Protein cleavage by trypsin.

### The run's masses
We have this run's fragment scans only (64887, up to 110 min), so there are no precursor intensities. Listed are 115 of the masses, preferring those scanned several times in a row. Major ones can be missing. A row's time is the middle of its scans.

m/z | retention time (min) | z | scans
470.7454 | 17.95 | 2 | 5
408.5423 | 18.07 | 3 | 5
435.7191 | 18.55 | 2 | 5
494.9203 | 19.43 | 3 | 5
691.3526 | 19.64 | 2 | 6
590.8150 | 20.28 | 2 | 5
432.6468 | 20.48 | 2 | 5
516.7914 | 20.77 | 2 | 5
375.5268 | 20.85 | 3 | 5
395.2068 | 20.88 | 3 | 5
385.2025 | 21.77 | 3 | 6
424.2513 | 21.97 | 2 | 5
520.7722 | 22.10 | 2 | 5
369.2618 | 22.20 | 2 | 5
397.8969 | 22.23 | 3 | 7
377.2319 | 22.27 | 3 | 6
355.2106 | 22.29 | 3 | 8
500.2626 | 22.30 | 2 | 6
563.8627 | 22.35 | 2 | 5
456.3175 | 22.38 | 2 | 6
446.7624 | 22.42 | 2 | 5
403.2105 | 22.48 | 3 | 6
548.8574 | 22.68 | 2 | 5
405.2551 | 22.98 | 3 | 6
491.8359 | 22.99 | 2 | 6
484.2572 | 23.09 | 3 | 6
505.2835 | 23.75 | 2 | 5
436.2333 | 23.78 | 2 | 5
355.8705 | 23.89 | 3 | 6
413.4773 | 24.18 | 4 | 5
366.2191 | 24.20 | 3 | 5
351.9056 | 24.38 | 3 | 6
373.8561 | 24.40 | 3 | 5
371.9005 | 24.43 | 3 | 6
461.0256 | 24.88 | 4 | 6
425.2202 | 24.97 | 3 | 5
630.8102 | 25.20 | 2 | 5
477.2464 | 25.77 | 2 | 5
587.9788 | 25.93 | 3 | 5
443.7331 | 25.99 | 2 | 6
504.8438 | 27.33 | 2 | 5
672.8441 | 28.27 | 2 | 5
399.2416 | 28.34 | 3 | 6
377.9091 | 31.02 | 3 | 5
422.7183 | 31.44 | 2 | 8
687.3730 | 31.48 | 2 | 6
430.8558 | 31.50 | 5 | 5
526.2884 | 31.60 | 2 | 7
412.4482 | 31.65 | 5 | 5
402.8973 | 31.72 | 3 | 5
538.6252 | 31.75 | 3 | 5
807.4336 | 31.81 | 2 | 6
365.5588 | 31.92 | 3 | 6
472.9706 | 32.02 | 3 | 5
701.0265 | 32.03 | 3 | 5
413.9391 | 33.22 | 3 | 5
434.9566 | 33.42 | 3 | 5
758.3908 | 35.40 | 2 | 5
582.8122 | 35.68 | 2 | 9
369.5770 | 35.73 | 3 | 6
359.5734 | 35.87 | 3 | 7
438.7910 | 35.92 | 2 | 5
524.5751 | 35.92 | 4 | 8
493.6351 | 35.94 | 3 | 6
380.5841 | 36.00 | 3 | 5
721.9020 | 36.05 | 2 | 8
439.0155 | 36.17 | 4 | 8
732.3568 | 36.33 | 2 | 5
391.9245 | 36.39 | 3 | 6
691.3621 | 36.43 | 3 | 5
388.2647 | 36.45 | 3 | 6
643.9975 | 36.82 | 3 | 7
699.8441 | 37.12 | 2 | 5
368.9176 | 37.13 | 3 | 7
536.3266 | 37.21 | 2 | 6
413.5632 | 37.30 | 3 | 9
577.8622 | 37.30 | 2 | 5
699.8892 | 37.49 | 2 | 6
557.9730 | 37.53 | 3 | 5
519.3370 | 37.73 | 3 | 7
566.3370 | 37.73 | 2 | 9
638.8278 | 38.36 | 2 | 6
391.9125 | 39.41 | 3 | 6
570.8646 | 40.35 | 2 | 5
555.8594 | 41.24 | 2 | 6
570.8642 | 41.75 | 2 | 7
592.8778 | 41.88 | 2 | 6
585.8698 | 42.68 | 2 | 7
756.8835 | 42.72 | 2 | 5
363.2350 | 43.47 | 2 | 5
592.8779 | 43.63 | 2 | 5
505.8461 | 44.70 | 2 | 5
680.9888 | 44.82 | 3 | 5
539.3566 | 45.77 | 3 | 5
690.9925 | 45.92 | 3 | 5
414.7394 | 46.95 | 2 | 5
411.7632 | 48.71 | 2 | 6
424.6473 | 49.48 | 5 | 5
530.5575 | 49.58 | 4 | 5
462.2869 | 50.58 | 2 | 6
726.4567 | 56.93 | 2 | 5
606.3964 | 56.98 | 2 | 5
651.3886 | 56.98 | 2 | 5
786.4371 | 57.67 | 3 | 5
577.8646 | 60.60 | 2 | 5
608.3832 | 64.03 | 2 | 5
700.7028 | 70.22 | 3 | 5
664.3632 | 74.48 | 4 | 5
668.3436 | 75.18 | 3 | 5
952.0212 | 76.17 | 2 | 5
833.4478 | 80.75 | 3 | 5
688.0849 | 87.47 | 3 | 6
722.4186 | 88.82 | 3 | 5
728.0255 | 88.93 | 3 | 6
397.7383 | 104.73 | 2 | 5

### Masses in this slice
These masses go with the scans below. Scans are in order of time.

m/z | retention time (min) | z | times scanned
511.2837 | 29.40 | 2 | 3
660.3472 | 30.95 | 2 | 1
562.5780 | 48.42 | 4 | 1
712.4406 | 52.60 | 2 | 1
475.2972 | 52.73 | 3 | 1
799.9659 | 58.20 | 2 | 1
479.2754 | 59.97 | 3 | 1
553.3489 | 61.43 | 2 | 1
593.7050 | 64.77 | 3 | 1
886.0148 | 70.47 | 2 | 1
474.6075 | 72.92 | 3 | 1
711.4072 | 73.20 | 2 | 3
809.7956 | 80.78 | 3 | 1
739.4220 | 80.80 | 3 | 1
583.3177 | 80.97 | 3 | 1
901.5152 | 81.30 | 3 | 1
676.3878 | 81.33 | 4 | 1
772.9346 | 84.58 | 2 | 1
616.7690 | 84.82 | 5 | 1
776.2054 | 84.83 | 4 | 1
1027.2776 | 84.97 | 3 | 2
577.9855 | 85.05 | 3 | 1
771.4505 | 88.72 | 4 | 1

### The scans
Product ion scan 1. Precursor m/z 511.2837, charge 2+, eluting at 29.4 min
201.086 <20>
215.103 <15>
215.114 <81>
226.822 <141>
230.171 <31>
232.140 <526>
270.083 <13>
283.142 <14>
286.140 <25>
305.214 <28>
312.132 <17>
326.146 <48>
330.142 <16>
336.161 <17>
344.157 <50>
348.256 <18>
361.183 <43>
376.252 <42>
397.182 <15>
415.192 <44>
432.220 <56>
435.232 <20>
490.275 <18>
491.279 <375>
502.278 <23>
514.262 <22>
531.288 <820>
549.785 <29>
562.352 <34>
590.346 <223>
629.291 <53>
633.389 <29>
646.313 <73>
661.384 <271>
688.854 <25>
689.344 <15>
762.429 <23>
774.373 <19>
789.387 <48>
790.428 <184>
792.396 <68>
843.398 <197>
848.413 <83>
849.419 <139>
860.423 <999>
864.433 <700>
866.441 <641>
Ions assigned:
* 531.29 = y5
* 232.14 = y2
* 491.28 = b2
* 661.38 = b4
* 590.35 = b3
* 790.43 = b5
* 215.11 = y2-NH3
* 646.31 = y6
* 432.22 = y4
* 629.29 = y6-NH3
* 344.16 = y3-NH3
* 415.19 = y4-NH3
* 361.18 = y3
* 376.25 = b1
* 562.35 = a3
* 633.39 = a4
* 305.21 = cleaved tag
* 286.14 = int(DVA)
* 762.43 = a5
* 502.28 = precursor-H2O(2+)
* 514.26 = y5-NH3
* 201.09 = int(AE)
* 348.26 = a1
* 215.10 = int(DV)
Peptide candidates:
- (tmtpro)-ADVAEGR (99%)

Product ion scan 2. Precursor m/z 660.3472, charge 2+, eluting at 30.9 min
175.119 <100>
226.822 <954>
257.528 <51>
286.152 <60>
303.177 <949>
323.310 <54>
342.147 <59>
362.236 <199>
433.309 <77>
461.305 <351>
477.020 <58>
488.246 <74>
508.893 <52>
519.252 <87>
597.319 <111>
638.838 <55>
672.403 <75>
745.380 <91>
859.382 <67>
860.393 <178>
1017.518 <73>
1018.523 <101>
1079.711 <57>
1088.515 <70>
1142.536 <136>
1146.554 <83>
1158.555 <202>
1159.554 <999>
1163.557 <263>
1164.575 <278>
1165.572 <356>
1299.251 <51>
Ions assigned:
* 303.18 = y2
* 461.31 = b2
* 362.24 = b1
* 175.12 = y1
* 519.25 = y4
* 433.31 = a2
* 672.40 = b4
* 1017.52 = b7
* 286.15 = y2-NH3
Peptide candidates:
- (tmtpro)-GVPNETDQR (99%)

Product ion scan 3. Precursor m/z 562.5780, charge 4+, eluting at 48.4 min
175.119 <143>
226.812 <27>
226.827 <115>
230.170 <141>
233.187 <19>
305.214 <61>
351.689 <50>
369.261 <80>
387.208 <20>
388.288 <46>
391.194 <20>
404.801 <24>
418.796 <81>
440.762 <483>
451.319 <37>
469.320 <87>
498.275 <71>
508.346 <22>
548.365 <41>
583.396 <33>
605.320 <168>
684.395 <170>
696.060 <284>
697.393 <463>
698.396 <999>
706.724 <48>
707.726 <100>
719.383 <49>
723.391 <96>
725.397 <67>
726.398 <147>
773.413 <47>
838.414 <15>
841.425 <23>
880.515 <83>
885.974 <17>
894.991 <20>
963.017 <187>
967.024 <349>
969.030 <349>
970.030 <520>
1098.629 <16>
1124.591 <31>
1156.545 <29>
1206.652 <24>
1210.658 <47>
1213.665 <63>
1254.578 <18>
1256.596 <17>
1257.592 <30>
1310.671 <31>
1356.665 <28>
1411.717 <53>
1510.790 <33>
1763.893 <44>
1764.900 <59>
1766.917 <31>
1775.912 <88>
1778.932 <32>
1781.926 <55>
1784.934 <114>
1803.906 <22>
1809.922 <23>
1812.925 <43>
Ions assigned:
* 440.76 = y5(2+)
* 684.40 = b6(2+)
* 175.12 = y1
* 469.32 = b3(2+)
* 880.52 = y5
* 418.80 = b2(2+)
* 369.26 = b1(2+)
* 498.28 = y6(2+)
* 305.21 = cleaved tag
* 1411.72 = y9
* 1510.79 = y10
* 1310.67 = y8
* 1124.59 = y7
* 391.19 = y3
Peptide candidates:
- (tmtpro)-K(tmtpro)VTWEDGK(tmtpro)SER (99%)

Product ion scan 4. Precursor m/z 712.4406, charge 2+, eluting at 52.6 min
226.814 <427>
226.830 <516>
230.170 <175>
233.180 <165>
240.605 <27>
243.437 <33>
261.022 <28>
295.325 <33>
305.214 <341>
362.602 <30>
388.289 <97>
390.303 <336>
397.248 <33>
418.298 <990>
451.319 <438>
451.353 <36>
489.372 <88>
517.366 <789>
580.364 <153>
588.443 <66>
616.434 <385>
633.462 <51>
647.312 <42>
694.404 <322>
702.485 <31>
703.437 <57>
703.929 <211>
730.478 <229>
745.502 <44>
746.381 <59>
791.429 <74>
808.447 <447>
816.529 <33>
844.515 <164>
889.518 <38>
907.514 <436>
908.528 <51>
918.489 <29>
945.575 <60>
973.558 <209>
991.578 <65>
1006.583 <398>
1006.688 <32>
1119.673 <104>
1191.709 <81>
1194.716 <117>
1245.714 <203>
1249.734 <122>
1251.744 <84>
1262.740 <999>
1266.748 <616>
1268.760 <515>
Ions assigned:
* 418.30 = b1
* 517.37 = b2
* 808.45 = y4
* 451.32 = y1
* 907.51 = y5
* 1006.58 = y6
* 616.43 = b3
* 305.21 = cleaved tag
* 390.30 = a1
* 694.40 = y3
* 730.48 = b4
* 703.93 = precursor-NH3(2+)
* 973.56 = b6
* 844.52 = b5
* 580.36 = y2
* 489.37 = a2
* 588.44 = a3
* 703.44 = precursor-H2O(2+)
* 816.53 = a5
* 702.49 = a4
Peptide candidates:
- (tmtpro)-LVVNNEK(tmtpro) (99%)

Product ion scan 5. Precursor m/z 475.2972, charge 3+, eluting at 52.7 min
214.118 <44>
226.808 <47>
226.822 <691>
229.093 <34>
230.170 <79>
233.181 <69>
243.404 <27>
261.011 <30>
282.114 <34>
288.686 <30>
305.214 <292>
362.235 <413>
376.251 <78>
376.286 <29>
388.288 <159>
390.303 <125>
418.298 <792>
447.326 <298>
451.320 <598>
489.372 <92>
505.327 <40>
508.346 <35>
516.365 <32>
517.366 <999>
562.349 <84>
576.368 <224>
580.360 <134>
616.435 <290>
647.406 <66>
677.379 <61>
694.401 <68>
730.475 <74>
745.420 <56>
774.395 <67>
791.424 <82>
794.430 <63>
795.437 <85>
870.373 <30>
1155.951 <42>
Same neutral mass as scan 4, at another charge and at about the same time. Recurring here: scan 4's b1, b2, b3, b4, y1, y2 and y3.
Ions assigned:
* 517.37 = b2
* 418.30 = b1
* 451.32 = y1
* 305.21 = cleaved tag
* 616.44 = b3
* 580.36 = y2
* 390.30 = a1
* 489.37 = a2
* 562.35 = y2-H2O
* 791.42 = y4-NH3
* 730.48 = b4
* 694.40 = y3
* 677.38 = y3-NH3
* 214.12 = int(VN)
* 229.09 = int(NN)
Peptide candidates:
- (tmtpro)-LVVNNEK(tmtpro) (99%)

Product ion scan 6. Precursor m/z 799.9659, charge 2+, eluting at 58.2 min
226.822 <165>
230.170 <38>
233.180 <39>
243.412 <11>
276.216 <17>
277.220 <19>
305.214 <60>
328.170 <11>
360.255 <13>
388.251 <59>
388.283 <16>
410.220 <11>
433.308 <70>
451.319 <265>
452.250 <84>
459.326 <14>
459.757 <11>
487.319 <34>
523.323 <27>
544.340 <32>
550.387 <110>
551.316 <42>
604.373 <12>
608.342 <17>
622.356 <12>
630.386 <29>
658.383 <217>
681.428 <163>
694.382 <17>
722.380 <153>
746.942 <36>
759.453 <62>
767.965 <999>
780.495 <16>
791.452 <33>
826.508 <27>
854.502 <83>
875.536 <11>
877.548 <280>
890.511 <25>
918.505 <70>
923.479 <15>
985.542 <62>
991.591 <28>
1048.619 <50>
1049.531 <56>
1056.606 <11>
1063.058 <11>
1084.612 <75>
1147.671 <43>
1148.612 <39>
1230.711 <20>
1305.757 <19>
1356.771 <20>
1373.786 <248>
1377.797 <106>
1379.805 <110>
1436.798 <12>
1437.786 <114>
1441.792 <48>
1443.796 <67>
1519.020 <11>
Ions assigned:
* 767.97 = precursor-CH4SO(2+)
* 877.55 = y5
* 451.32 = y1
* 658.38 = b4-CH4SO
* 681.43 = y3
* 722.38 = b4
* 550.39 = y2
* 452.25 = b1
* 854.50 = b6-CH4SO
* 1084.61 = b8-CH4SO
* 433.31 = y1-H2O
* 918.51 = b6
* 985.54 = b7-CH4SO
* 305.21 = cleaved tag
* 1048.62 = y7
* 1147.67 = y8
* 551.32 = b2
* 1148.61 = b8
* 487.32 = b2-CH4SO
* 791.45 = precursor-NH3(2+)
* 544.34 = b3-CH4SO
* 991.59 = y6
* 523.32 = a2
* 890.51 = a6
* 608.34 = b3
* 694.38 = a4
* 780.50 = y4
* 328.17 = int(PVM)
Peptide candidates:
- (tmtpro)-M(ox)VGNPVMVK(tmtpro) (99%)

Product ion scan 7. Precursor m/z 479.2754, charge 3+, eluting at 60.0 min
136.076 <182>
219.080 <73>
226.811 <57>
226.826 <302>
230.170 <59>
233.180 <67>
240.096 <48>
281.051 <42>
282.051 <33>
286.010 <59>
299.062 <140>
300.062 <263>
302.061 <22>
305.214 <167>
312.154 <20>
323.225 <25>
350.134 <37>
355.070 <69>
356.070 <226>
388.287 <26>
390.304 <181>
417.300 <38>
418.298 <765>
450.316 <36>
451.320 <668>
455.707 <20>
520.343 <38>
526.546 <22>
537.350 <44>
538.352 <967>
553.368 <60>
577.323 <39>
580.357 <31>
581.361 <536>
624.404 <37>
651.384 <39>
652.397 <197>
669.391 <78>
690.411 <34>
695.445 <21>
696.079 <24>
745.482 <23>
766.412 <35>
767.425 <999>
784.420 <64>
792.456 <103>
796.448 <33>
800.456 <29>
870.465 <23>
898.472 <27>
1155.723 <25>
Ions assigned:
* 767.43 = b4
* 538.35 = y2
* 418.30 = b1
* 451.32 = y1
* 581.36 = b2
* 652.40 = b3
* 136.08 = Imm-Y
* 390.30 = a1
* 305.21 = cleaved tag
* 669.39 = y3
* 219.08 = int(MS)
* 784.42 = y4
* 553.37 = a2
* 651.38 = y3-H2O
* 520.34 = y2-H2O
* 350.13 = int(YAD)
* 624.40 = a3
* 766.41 = y4-H2O
* 898.47 = b5
* 870.47 = a5
Peptide candidates:
- (tmtpro)-IYADMSK(tmtpro) (99%)

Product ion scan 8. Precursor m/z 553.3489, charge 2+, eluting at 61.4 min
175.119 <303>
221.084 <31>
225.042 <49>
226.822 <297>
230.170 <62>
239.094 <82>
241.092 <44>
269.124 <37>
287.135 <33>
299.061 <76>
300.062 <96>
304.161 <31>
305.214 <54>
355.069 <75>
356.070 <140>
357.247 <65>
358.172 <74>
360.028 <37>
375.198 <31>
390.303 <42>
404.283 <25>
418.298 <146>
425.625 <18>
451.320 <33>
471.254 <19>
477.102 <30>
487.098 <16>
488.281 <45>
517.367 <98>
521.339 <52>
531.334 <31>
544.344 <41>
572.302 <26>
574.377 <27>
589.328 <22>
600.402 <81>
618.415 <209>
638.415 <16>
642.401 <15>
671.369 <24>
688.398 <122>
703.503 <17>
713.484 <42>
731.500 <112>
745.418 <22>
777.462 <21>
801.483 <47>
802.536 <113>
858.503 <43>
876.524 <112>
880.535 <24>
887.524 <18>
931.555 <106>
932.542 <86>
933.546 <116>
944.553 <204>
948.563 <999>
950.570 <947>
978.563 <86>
Ions assigned:
* 175.12 = y1
* 618.42 = b3
* 418.30 = b1
* 688.40 = y6
* 802.54 = b5
* 731.50 = b4
* 517.37 = b2
* 600.40 = b3-H2O
* 358.17 = y3-NH3
* 305.21 = cleaved tag
* 488.28 = y4
* 390.30 = a1
* 713.48 = b4-H2O
* 544.34 = precursor-H2O(2+)
* 287.14 = y2-NH3
* 375.20 = y3
* 304.16 = y2
* 572.30 = y5-NH3
* 671.37 = y6-NH3
* 589.33 = y5
* 471.25 = y4-NH3
* 703.50 = a4
Peptide candidates:
- (tmtpro)-LVTLAER (99%)

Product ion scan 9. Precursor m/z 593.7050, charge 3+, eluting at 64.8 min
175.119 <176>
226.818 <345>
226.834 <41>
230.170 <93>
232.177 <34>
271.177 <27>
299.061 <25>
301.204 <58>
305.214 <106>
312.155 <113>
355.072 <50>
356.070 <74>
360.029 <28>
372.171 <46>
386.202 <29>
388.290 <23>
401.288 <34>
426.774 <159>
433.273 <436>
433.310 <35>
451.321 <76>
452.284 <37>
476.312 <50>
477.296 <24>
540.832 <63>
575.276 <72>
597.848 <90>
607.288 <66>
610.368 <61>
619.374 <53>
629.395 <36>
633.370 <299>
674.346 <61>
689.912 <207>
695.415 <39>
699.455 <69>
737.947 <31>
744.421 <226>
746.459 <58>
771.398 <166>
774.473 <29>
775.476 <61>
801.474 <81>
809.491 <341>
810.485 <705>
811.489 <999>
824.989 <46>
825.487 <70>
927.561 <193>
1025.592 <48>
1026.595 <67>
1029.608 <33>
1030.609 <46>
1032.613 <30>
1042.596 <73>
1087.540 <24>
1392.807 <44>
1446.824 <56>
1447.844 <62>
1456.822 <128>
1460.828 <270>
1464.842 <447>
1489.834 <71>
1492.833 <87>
Ions assigned:
* 810.49 = y7-H2O
* 633.37 = b6(2+)
* 689.91 = b7(2+)
* 927.56 = y8
* 175.12 = y1
* 426.77 = b2(2+)
* 305.21 = cleaved tag
* 597.85 = b5(2+)
* 1042.60 = y9
* 699.46 = y6
* 540.83 = b4(2+)
* 746.46 = b8(2+)
* 476.31 = b3(2+)
* 401.29 = y3
* 737.95 = b8-NH3(2+)
* 271.18 = y2-NH3
Peptide candidates:
- (tmtpro)-K(tmtpro)DVENALLIR (99%)

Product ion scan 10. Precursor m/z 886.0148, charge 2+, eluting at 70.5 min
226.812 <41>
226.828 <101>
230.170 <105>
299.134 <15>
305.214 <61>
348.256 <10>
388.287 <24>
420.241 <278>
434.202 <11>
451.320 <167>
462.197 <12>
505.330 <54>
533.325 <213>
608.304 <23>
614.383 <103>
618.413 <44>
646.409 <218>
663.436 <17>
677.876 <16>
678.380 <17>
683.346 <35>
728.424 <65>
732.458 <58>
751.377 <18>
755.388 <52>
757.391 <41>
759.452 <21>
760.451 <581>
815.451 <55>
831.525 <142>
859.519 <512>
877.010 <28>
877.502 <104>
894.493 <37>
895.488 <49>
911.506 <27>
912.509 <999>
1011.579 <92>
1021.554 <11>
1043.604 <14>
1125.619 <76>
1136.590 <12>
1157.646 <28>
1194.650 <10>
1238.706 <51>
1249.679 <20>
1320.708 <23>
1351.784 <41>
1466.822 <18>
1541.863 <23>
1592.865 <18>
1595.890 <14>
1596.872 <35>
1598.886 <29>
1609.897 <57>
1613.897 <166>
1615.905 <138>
Ions assigned:
* 912.51 = y5
* 760.45 = b4
* 859.52 = b5
* 420.24 = b1
* 646.41 = b3
* 533.33 = b2
* 451.32 = y1
* 831.53 = a5
* 877.50 = precursor-NH3(2+)
* 614.38 = y2
* 1011.58 = y6
* 1125.62 = y7
* 728.42 = y3
* 305.21 = cleaved tag
* 732.46 = a4
* 815.45 = y4
* 505.33 = a2
* 1238.71 = y8
* 895.49 = y5-NH3
* 618.41 = a3
* 1351.78 = y9
* 894.49 = y5-H2O
* 877.01 = precursor-H2O(2+)
* 1157.65 = b8
* 1320.71 = b9
* 299.13 = int(PSN)
* 1043.60 = b7
* 462.20 = int(PSNY)
Peptide candidates:
- (tmtpro)-DLLNVPSNYK(tmtpro) (99%)

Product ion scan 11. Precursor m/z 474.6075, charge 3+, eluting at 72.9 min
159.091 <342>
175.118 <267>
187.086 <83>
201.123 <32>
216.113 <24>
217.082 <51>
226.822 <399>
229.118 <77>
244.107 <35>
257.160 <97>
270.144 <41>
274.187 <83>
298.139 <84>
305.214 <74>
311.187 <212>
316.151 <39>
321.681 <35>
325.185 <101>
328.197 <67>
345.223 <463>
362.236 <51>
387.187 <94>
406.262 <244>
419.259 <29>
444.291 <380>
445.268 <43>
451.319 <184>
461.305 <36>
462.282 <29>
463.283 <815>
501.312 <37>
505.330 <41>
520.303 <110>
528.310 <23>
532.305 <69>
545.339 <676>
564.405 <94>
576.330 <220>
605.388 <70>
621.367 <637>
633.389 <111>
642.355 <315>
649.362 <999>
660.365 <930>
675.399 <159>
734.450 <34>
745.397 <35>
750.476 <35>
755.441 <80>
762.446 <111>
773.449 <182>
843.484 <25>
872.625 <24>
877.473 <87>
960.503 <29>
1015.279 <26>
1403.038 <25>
Ions assigned:
* 649.36 = b3
* 660.37 = y6
* 463.28 = b2
* 545.34 = y5
* 621.37 = a3
* 345.22 = y3
* 444.29 = y4
* 159.09 = Imm-W
* 642.36 = y6-H2O
* 175.12 = y1
* 406.26 = b1
* 773.45 = y7
* 762.45 = b4
* 257.16 = y2-NH3
* 387.19 = int(DTVA)
* 877.47 = b5
* 298.14 = int(DTV-H2O)
* 274.19 = y2
* 755.44 = y7-H2O
* 229.12 = int(LD)
* 305.21 = cleaved tag
* 328.20 = y3-NH3
* 217.08 = int(DT)
* 445.27 = b2-H2O
* 316.15 = int(DTV)
* 244.11 = int(GW)
* 321.68 = y6-H2O(2+)
* 734.45 = a4
* 201.12 = int(TV)
* 960.50 = b6-H2O
* 216.11 = int(GW-CO)
* 528.31 = y5-NH3
Peptide candidates:
- (tmtpro)-TGWLDTVAVR (99%)

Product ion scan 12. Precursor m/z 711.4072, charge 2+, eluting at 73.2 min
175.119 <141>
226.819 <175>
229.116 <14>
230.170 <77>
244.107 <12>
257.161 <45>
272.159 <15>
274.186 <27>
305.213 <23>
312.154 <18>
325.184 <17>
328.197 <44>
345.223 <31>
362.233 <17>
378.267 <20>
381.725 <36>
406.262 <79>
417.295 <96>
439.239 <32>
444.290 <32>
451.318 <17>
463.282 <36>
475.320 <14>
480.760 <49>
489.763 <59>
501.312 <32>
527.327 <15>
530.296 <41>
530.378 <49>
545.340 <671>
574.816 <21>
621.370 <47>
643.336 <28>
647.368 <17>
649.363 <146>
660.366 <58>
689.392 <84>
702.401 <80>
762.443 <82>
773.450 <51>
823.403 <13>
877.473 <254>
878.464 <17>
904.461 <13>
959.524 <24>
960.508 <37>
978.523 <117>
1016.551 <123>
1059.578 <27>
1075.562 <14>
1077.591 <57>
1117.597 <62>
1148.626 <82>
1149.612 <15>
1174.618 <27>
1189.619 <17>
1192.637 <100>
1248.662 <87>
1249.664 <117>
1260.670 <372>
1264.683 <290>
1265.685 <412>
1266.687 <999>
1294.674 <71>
Same neutral mass as scan 11, at another charge and at about the same time. Recurring here: that scan's b5, y1, y2, y3, y4, y5, y6 and y7.
Ions assigned:
* 545.34 = y5
* 877.47 = b5
* 649.36 = b3
* 175.12 = y1
* 1016.55 = y9
* 978.52 = b6
* 762.44 = b4
* 1148.63 = b8
* 702.40 = precursor-H2O(2+)
* 406.26 = b1
* 660.37 = y6
* 1077.59 = b7
* 773.45 = y7
* 621.37 = a3
* 257.16 = y2-NH3
* 328.20 = y3-NH3
* 960.51 = b6-H2O
* 463.28 = b2
* 444.29 = y4
* 345.22 = y3
* 643.34 = y6-NH3
* 1059.58 = b7-H2O
* 274.19 = y2
* 959.52 = y8
* 305.21 = cleaved tag
* 378.27 = a1
* 272.16 = int(TVA)
* 527.33 = y5-H2O
Peptide candidates:
- (tmtpro)-TGWLDTVAVR (99%)

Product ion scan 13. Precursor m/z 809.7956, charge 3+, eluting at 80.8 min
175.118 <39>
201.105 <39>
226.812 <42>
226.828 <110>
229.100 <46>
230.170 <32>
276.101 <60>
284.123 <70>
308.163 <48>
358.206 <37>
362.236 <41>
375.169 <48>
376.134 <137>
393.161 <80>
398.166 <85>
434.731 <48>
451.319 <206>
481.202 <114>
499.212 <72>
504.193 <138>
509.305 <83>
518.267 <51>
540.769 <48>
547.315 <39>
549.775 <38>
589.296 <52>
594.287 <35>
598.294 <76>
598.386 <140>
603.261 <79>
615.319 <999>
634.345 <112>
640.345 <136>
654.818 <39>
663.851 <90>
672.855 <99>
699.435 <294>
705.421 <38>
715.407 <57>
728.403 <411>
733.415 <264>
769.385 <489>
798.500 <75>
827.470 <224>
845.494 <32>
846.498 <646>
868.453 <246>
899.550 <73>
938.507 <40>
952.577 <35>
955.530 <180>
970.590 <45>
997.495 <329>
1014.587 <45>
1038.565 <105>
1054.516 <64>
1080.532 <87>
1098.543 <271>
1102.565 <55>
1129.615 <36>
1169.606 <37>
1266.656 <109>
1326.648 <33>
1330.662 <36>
Ions assigned:
* 846.50 = b6
* 699.44 = y3
* 733.42 = b5
* 451.32 = y1
* 598.39 = y2
* 634.35 = b4
* 398.17 = int(PADN)
* 798.50 = y4
* 899.55 = y5
* 499.21 = int(PADNT)
* 284.12 = int(PAD)
* 715.41 = b5-H2O
* 1014.59 = b8
* 970.59 = y6
* 362.24 = b1
* 547.32 = b3
* 705.42 = a5
* 1129.62 = b9
* 952.58 = y6-H2O
Peptide candidates:
- (tmtpro)-GNASVLPADNTLATVTFK(tmtpro) (99%)

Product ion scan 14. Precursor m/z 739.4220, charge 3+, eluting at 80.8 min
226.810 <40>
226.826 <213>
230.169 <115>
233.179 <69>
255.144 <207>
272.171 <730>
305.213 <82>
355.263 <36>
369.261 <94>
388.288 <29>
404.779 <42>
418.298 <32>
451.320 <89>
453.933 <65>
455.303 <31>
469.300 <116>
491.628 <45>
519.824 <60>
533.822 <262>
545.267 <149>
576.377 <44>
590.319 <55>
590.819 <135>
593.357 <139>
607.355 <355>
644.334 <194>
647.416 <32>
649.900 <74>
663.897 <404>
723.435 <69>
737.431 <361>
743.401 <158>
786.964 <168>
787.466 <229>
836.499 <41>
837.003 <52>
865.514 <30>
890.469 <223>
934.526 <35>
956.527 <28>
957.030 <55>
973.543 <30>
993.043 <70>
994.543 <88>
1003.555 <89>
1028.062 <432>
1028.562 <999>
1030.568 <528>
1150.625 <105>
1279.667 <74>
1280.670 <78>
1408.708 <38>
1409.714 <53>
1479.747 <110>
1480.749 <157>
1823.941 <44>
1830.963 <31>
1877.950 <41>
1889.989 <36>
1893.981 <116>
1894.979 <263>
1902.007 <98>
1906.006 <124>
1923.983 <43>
Ions assigned:
* 272.17 = y2
* 663.90 = b6(2+)
* 737.43 = b7(2+)
* 607.36 = b5(2+)
* 533.82 = b4(2+)
* 787.47 = b8(2+) M+1
* 890.47 = y8
* 255.14 = y2-NH3
* 644.33 = y6
* 786.96 = b8(2+)
* 743.40 = y7
* 1480.75 = y13 M+1
* 545.27 = y5
* 469.30 = b3(2+)
* 1479.75 = y13
* 1150.63 = y10
* 369.26 = b1(2+)
* 1003.56 = y9
* 305.21 = cleaved tag
* 1280.67 = y11 M+1
* 1279.67 = y11
* 1409.71 = y12 M+1
* 837.00 = b9(2+) M+1
* 404.78 = b2(2+)
* 836.50 = b9(2+)
* 1408.71 = y12
Peptide candidates:
- (tmtpro)-K(tmtpro)AEEFLFVVGSEPR (99%)

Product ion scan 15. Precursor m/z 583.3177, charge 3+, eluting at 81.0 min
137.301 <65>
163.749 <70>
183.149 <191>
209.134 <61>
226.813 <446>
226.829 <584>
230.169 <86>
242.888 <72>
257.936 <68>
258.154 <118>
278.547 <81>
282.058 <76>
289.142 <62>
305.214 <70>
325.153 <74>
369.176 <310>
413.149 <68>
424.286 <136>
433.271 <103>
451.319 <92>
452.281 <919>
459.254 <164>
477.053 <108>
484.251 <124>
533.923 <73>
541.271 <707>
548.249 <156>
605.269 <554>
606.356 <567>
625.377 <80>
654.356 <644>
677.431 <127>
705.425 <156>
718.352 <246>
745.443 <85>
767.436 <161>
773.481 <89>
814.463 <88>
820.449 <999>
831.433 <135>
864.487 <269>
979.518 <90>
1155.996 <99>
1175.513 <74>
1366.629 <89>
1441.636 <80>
Ions assigned:
* 820.45 = b5
* 452.28 = b1
* 541.27 = y5-CH4SO
* 654.36 = y6-CH4SO
* 606.36 = b3
* 605.27 = y5
* 369.18 = int(PGVD)
* 864.49 = y8-CH4SO
* 718.35 = y6
* 767.44 = y7-CH4SO
* 705.43 = b4
* 548.25 = y4
* 424.29 = a1
* 831.43 = y7
* 677.43 = a4
* 484.25 = y4-CH4SO
* 258.15 = y2-CH4SO
* 979.52 = y9-CH4SO
* 305.21 = cleaved tag
Peptide candidates:
- (tmtpro)-FPGVDPLLGPEM(ox)R (99%)

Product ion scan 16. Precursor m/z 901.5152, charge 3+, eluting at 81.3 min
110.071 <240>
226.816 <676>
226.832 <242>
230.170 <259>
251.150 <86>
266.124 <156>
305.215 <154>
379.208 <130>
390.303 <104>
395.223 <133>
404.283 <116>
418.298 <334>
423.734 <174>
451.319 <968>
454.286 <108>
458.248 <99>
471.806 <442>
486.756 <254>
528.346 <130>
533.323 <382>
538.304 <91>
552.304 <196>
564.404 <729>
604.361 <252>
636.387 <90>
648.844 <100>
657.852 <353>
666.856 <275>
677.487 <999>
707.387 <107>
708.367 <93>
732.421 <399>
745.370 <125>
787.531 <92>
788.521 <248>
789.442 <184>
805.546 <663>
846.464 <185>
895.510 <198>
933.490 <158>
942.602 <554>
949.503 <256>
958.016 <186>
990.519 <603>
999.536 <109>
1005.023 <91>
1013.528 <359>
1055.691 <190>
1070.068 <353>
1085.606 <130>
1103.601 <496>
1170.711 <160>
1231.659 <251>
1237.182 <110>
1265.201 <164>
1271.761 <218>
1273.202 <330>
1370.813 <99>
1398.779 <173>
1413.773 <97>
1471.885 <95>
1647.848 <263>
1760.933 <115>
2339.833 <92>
Ions assigned:
* 677.49 = y3
* 451.32 = y1
* 564.40 = y2
* 805.55 = y4
* 990.52 = b8
* 942.60 = y5
* 1103.60 = b9
* 471.81 = y5(2+)
* 732.42 = b4
* 533.32 = b2
* 1013.53 = b17(2+)
* 1070.07 = b18(2+)
* 418.30 = b1
* 1647.85 = b14
* 949.50 = b16(2+)
* 604.36 = b3
* 1231.66 = b10
* 788.52 = y4-NH3
* 110.07 = Imm-H
* 1271.76 = y8
* 895.51 = precursor-H2O(3+)
* 1055.69 = y6
* 846.46 = b6
* 789.44 = b5
* 1170.71 = y7
* 933.49 = b7
* 266.12 = int(HQ)
* 305.22 = cleaved tag
* 1085.61 = y18(2+)
* 379.21 = int(LHQ)
* 528.35 = y6(2+)
* 1760.93 = b15
* 390.30 = a1
* 1413.77 = b12-H2O
* 1471.89 = y10
* 787.53 = y4-H2O
* 1005.02 = b17-NH3(2+)
* 636.39 = y8(2+)
* 251.15 = int(LH)
Peptide candidates:
- (tmtpro)-IDAQGGSGIQTVTDLHQLLK(tmtpro) (99%)

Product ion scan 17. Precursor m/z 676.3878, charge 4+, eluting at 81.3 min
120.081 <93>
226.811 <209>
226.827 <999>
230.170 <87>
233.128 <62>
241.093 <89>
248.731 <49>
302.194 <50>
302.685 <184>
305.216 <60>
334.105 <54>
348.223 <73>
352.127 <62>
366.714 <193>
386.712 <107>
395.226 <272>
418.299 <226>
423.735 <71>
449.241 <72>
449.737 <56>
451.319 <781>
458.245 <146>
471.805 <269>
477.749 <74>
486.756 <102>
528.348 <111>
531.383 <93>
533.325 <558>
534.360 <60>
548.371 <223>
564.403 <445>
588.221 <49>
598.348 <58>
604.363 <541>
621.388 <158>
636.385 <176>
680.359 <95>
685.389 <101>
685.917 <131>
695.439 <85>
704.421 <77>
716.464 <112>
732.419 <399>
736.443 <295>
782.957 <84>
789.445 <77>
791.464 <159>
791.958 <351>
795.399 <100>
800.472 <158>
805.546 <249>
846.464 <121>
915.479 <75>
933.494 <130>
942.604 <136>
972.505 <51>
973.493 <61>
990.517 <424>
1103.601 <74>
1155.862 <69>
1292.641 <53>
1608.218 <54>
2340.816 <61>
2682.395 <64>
The same neutral mass as scan 16, at another charge and at about the same time. The peaks in common include scan 16's b9, y1, y2, y4, y5, y5(2+), y6(2+) and y8(2+).
Ions assigned:
* 451.32 = y1
* 533.33 = b2
* 604.36 = b3
* 564.40 = y2
* 990.52 = b8
* 732.42 = b4
* 791.96 = y11-NH3(2+)
* 736.44 = y10(2+)
* 471.81 = y5(2+)
* 805.55 = y4
* 418.30 = b1
* 636.39 = y8(2+)
* 791.46 = y11-H2O(2+)
* 800.47 = y11(2+)
* 942.60 = y5
* 685.92 = y9(2+)
* 933.49 = b7
* 846.46 = b6
* 528.35 = y6(2+)
* 704.42 = a4
* 789.45 = b5
* 915.48 = b7-H2O
* 1103.60 = b9
* 973.49 = b8-NH3
* 305.22 = cleaved tag
* 972.51 = b8-H2O
Peptide candidates:
- (tmtpro)-IDAQGGSGIQTVTDLHQLLK(tmtpro) (99%)

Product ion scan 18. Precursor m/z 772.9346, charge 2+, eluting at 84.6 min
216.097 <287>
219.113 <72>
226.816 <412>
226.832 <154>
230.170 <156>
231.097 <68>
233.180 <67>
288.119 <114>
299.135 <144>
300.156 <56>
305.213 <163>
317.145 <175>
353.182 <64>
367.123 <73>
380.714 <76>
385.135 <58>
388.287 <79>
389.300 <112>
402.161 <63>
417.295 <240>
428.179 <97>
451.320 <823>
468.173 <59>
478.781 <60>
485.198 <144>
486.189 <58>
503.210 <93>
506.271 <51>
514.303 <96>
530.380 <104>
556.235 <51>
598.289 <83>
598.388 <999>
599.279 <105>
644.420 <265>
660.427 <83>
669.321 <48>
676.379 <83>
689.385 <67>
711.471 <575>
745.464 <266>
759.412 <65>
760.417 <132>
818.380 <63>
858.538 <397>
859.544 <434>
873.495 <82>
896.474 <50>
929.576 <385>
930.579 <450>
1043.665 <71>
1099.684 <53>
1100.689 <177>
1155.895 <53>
Ions assigned:
* 598.39 = y2
* 451.32 = y1
* 711.47 = y3
* 930.58 = y5 M+1
* 859.54 = y4 M+1
* 858.54 = y4
* 929.58 = y5
* 216.10 = b2
* 317.15 = b3
* 305.21 = cleaved tag
* 485.20 = b5-H2O
* 299.14 = b3-H2O
* 288.12 = int(TEG)
* 428.18 = b4-H2O
* 503.21 = b5
* 598.29 = b6-H2O
* 219.11 = int(AF)
* 231.10 = int(TE)
* 402.16 = int(NTEG)
* 300.16 = int(EGI)
* 1099.68 = y7
* 669.32 = b7-H2O
Peptide candidates:
- TNTEGIAFLFK(tmtpro) (99%)

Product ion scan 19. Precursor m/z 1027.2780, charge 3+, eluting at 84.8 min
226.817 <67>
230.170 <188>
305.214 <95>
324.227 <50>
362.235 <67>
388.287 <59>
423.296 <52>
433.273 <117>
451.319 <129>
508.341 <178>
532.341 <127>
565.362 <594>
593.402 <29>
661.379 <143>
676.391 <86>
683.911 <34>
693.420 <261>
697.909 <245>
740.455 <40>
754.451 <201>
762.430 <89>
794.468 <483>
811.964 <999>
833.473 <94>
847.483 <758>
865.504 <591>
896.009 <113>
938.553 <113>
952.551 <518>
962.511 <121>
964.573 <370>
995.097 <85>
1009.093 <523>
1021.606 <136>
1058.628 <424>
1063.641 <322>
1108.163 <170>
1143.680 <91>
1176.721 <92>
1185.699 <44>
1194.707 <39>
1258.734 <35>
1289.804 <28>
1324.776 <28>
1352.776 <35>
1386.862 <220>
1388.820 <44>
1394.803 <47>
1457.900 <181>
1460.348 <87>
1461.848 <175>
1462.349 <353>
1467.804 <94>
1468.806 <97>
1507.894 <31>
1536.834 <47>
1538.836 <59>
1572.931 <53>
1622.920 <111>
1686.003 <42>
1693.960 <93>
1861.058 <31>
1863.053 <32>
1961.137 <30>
Ions assigned:
* 811.96 = b10(2+)
* 847.48 = b11(2+)
* 565.36 = y3
* 865.50 = y6
* 1009.09 = b14(2+)
* 952.55 = b13(2+)
* 794.47 = y5
* 1058.63 = b15(2+)
* 964.57 = y7
* 1063.64 = y8
* 693.42 = y4
* 697.91 = b8(2+)
* 1386.86 = y11
* 754.45 = b9(2+)
* 1457.90 = y12
* 508.34 = y2
* 1108.16 = b16(2+)
* 661.38 = b4
* 1021.61 = precursor-NH3(3+)
* 451.32 = y1
* 532.34 = b3
* 962.51 = b7
* 433.27 = b2
* 896.01 = b12(2+)
* 1622.92 = b10
* 305.21 = cleaved tag
* 833.47 = b6
* 1693.96 = b11
* 1176.72 = y9
* 1143.68 = b17(2+)
* 762.43 = b5
* 676.39 = y4-NH3
* 362.24 = b1
* 1572.93 = y13
* 423.30 = int(PLIV)
* 324.23 = int(PLI)
* 1394.80 = b8
* 1185.70 = b18-NH3(2+)
* 1686.00 = y14
* 1507.89 = b9
* 593.40 = int(PLIVVA)
* 1289.80 = y10
Peptide candidates:
- (tmtpro)-GAVETAEK(tmtpro)LDAPLIVVATQGGK(tmtpro) (99%)

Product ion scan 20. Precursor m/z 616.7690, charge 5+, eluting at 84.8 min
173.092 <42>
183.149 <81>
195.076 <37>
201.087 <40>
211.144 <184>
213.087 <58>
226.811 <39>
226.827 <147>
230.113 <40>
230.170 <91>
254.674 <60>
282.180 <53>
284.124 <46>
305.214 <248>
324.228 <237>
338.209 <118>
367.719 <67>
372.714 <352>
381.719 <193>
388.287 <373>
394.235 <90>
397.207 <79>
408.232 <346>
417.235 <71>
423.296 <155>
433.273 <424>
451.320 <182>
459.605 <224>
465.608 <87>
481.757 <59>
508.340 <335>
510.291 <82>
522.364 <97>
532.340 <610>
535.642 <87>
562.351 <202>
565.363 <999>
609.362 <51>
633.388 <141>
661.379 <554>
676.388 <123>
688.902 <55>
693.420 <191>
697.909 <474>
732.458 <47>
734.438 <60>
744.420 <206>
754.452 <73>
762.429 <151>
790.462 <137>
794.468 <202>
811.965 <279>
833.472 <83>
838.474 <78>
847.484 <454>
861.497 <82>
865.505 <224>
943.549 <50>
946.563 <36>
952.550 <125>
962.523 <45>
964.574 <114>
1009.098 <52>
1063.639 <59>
Same neutral mass as scan 19, in a different charge state and at about the same time. Shared peaks include scan 19's y1, y2, y3, y4, y5, y6, y7 and y8.
Ions assigned:
* 565.36 = y3
* 532.34 = b3
* 661.38 = b4
* 697.91 = b8(2+)
* 847.48 = b11(2+)
* 433.27 = b2
* 508.34 = y2
* 811.97 = b10(2+)
* 305.21 = cleaved tag
* 324.23 = int(PLI)
* 865.51 = y6
* 744.42 = b5-H2O
* 794.47 = y5
* 562.35 = int(EK(tmtpro))
* 693.42 = y4
* 211.14 = int(PL)
* 451.32 = y1
* 423.30 = int(PLIV)
* 762.43 = b5
* 633.39 = a4
* 790.46 = int(EK(tmtpro)LD)
* 952.55 = b13(2+)
* 676.39 = y4-NH3
* 964.57 = y7
* 522.36 = int(PLIVV)
* 833.47 = b6
* 183.15 = int(PL-CO)
* 397.21 = int(LDAP)
* 838.47 = b11-H2O(2+)
* 754.45 = b9(2+)
* 734.44 = a5
* 254.67 = y2(2+)
* 1063.64 = y8
* 688.90 = b8-H2O(2+)
* 282.18 = int(APL)
* 1009.10 = b14(2+)
* 943.55 = b13-H2O(2+)
* 732.46 = int(K(tmtpro)LDA)
* 284.12 = int(DAP)
* 173.09 = int(TA)
* 230.11 = int(TQ)
* 201.09 = int(AE)
* 946.56 = y7-H2O
Peptide candidates:
- (tmtpro)-GAVETAEK(tmtpro)LDAPLIVVATQGGK(tmtpro) (99%)

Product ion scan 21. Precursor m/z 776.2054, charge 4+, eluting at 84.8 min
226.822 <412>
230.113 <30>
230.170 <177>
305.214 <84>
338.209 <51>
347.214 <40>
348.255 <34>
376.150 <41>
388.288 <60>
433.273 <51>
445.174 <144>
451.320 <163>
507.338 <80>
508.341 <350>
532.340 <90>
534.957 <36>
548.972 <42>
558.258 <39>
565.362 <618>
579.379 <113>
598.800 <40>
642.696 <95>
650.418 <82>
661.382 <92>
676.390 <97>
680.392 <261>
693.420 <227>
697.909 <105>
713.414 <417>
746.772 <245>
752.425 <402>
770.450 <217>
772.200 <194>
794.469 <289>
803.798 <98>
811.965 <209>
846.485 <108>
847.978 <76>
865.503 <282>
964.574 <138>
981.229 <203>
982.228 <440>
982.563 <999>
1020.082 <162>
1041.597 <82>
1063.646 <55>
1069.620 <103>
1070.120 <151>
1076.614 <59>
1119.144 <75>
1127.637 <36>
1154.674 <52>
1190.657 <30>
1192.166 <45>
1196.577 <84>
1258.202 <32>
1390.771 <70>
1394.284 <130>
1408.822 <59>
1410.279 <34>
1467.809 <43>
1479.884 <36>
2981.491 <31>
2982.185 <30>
Ions assigned: none
Peptide candidates: no peptide assigned

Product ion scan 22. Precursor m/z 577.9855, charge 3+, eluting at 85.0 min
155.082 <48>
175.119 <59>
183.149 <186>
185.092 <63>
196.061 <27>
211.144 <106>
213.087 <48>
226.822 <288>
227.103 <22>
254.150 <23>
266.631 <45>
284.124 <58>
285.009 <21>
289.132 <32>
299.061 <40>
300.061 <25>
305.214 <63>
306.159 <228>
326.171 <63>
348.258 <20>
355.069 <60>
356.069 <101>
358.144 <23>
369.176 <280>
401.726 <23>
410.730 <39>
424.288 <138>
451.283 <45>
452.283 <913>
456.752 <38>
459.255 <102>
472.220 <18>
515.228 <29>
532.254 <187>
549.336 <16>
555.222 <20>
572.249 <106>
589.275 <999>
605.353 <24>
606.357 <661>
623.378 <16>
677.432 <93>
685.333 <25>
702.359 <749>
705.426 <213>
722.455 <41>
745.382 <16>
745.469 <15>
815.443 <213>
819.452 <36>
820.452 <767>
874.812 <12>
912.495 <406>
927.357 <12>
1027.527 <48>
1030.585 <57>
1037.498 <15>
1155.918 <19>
Relative to scan 15, this peptide measures about 16.00 Da lighter. Recurring here: that scan's b1, b3, b4 and b5. Shifted by that mass: that scan's y4 to 532.25, y5 to 589.28, y6 to 702.36, y7 to 815.44.
Ions assigned:
* 589.28 = y5
* 452.28 = b1
* 820.45 = b5
* 702.36 = y6
* 606.36 = b3
* 912.50 = y8
* 369.18 = int(PGVD)
* 306.16 = y2
* 705.43 = b4
* 815.44 = y7
* 532.25 = y4
* 183.15 = int(PL-CO)
* 424.29 = a1
* 211.14 = int(PL)
* 572.25 = y5-NH3
* 677.43 = a4
* 326.17 = int(DPL)
* 185.09 = int(DP-CO)
* 305.21 = cleaved tag
* 175.12 = y1
* 284.12 = int(GPE)
* 1030.59 = b7
* 1027.53 = y9
* 213.09 = int(DP)
* 155.08 = int(PG)
* 266.63 = y4(2+)
* 456.75 = y8(2+)
* 289.13 = y2-NH3
* 515.23 = y4-NH3
* 685.33 = y6-NH3
* 254.15 = int(PGV)
* 358.14 = int(PEM)
* 227.10 = int(PE)
* 549.34 = b2
Peptide candidates:
- (tmtpro)-FPGVDPLLGPEMR (99%)

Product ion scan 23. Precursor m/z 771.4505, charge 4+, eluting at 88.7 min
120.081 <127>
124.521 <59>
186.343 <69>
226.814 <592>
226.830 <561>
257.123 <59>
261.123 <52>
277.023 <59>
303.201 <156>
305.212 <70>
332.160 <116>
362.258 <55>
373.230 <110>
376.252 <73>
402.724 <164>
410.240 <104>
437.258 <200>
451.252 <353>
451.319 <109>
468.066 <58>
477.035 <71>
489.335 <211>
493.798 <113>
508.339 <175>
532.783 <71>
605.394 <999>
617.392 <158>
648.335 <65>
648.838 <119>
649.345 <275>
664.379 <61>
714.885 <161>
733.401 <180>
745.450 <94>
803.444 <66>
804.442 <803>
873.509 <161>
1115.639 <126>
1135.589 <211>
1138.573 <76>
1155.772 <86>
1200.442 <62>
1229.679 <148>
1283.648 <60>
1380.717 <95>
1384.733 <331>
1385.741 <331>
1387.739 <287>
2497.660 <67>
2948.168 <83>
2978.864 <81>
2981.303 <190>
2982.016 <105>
Ions assigned:
* 605.39 = y3
* 489.34 = b2
* 508.34 = y2
* 873.51 = b5
* 617.39 = b3
* 303.20 = y3(2+)
* 1229.68 = b8
* 1115.64 = b7
* 493.80 = y7-NH3(2+)
* 451.32 = y1
* 410.24 = int(PLAQ)
* 745.45 = b4
* 376.25 = b1
* 305.21 = cleaved tag
Peptide candidates:
- (tmtpro)-AIQQQIENPLAQQILSGELVPGK(tmtpro) (90%)

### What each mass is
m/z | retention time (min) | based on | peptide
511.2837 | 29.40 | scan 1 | (tmtpro)-ADVAEGR
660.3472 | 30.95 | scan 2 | (tmtpro)-GVPNETDQR
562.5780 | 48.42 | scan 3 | (tmtpro)-K(tmtpro)VTWEDGK(tmtpro)SER
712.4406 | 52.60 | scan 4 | (tmtpro)-LVVNNEK(tmtpro)
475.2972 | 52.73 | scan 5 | (tmtpro)-LVVNNEK(tmtpro)
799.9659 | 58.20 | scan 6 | (tmtpro)-M(ox)VGNPVMVK(tmtpro)
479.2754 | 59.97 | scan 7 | (tmtpro)-IYADMSK(tmtpro)
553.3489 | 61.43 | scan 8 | (tmtpro)-LVTLAER
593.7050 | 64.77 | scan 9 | (tmtpro)-K(tmtpro)DVENALLIR
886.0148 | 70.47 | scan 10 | (tmtpro)-DLLNVPSNYK(tmtpro)
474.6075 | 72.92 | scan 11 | (tmtpro)-TGWLDTVAVR
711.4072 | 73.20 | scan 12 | (tmtpro)-TGWLDTVAVR
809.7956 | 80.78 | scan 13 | (tmtpro)-GNASVLPADNTLATVTFK(tmtpro)
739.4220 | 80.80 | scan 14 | (tmtpro)-K(tmtpro)AEEFLFVVGSEPR
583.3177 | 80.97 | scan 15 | (tmtpro)-FPGVDPLLGPEM(ox)R
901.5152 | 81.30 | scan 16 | (tmtpro)-IDAQGGSGIQTVTDLHQLLK(tmtpro)
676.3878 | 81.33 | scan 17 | (tmtpro)-IDAQGGSGIQTVTDLHQLLK(tmtpro)
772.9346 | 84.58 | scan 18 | TNTEGIAFLFK(tmtpro)
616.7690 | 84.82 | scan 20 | (tmtpro)-GAVETAEK(tmtpro)LDAPLIVVATQGGK(tmtpro)
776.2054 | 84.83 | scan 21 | unknown
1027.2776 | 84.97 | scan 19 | (tmtpro)-GAVETAEK(tmtpro)LDAPLIVVATQGGK(tmtpro)
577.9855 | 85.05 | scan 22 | (tmtpro)-FPGVDPLLGPEMR
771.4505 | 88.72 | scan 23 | (tmtpro)-AIQQQIENPLAQQILSGELVPGK(tmtpro)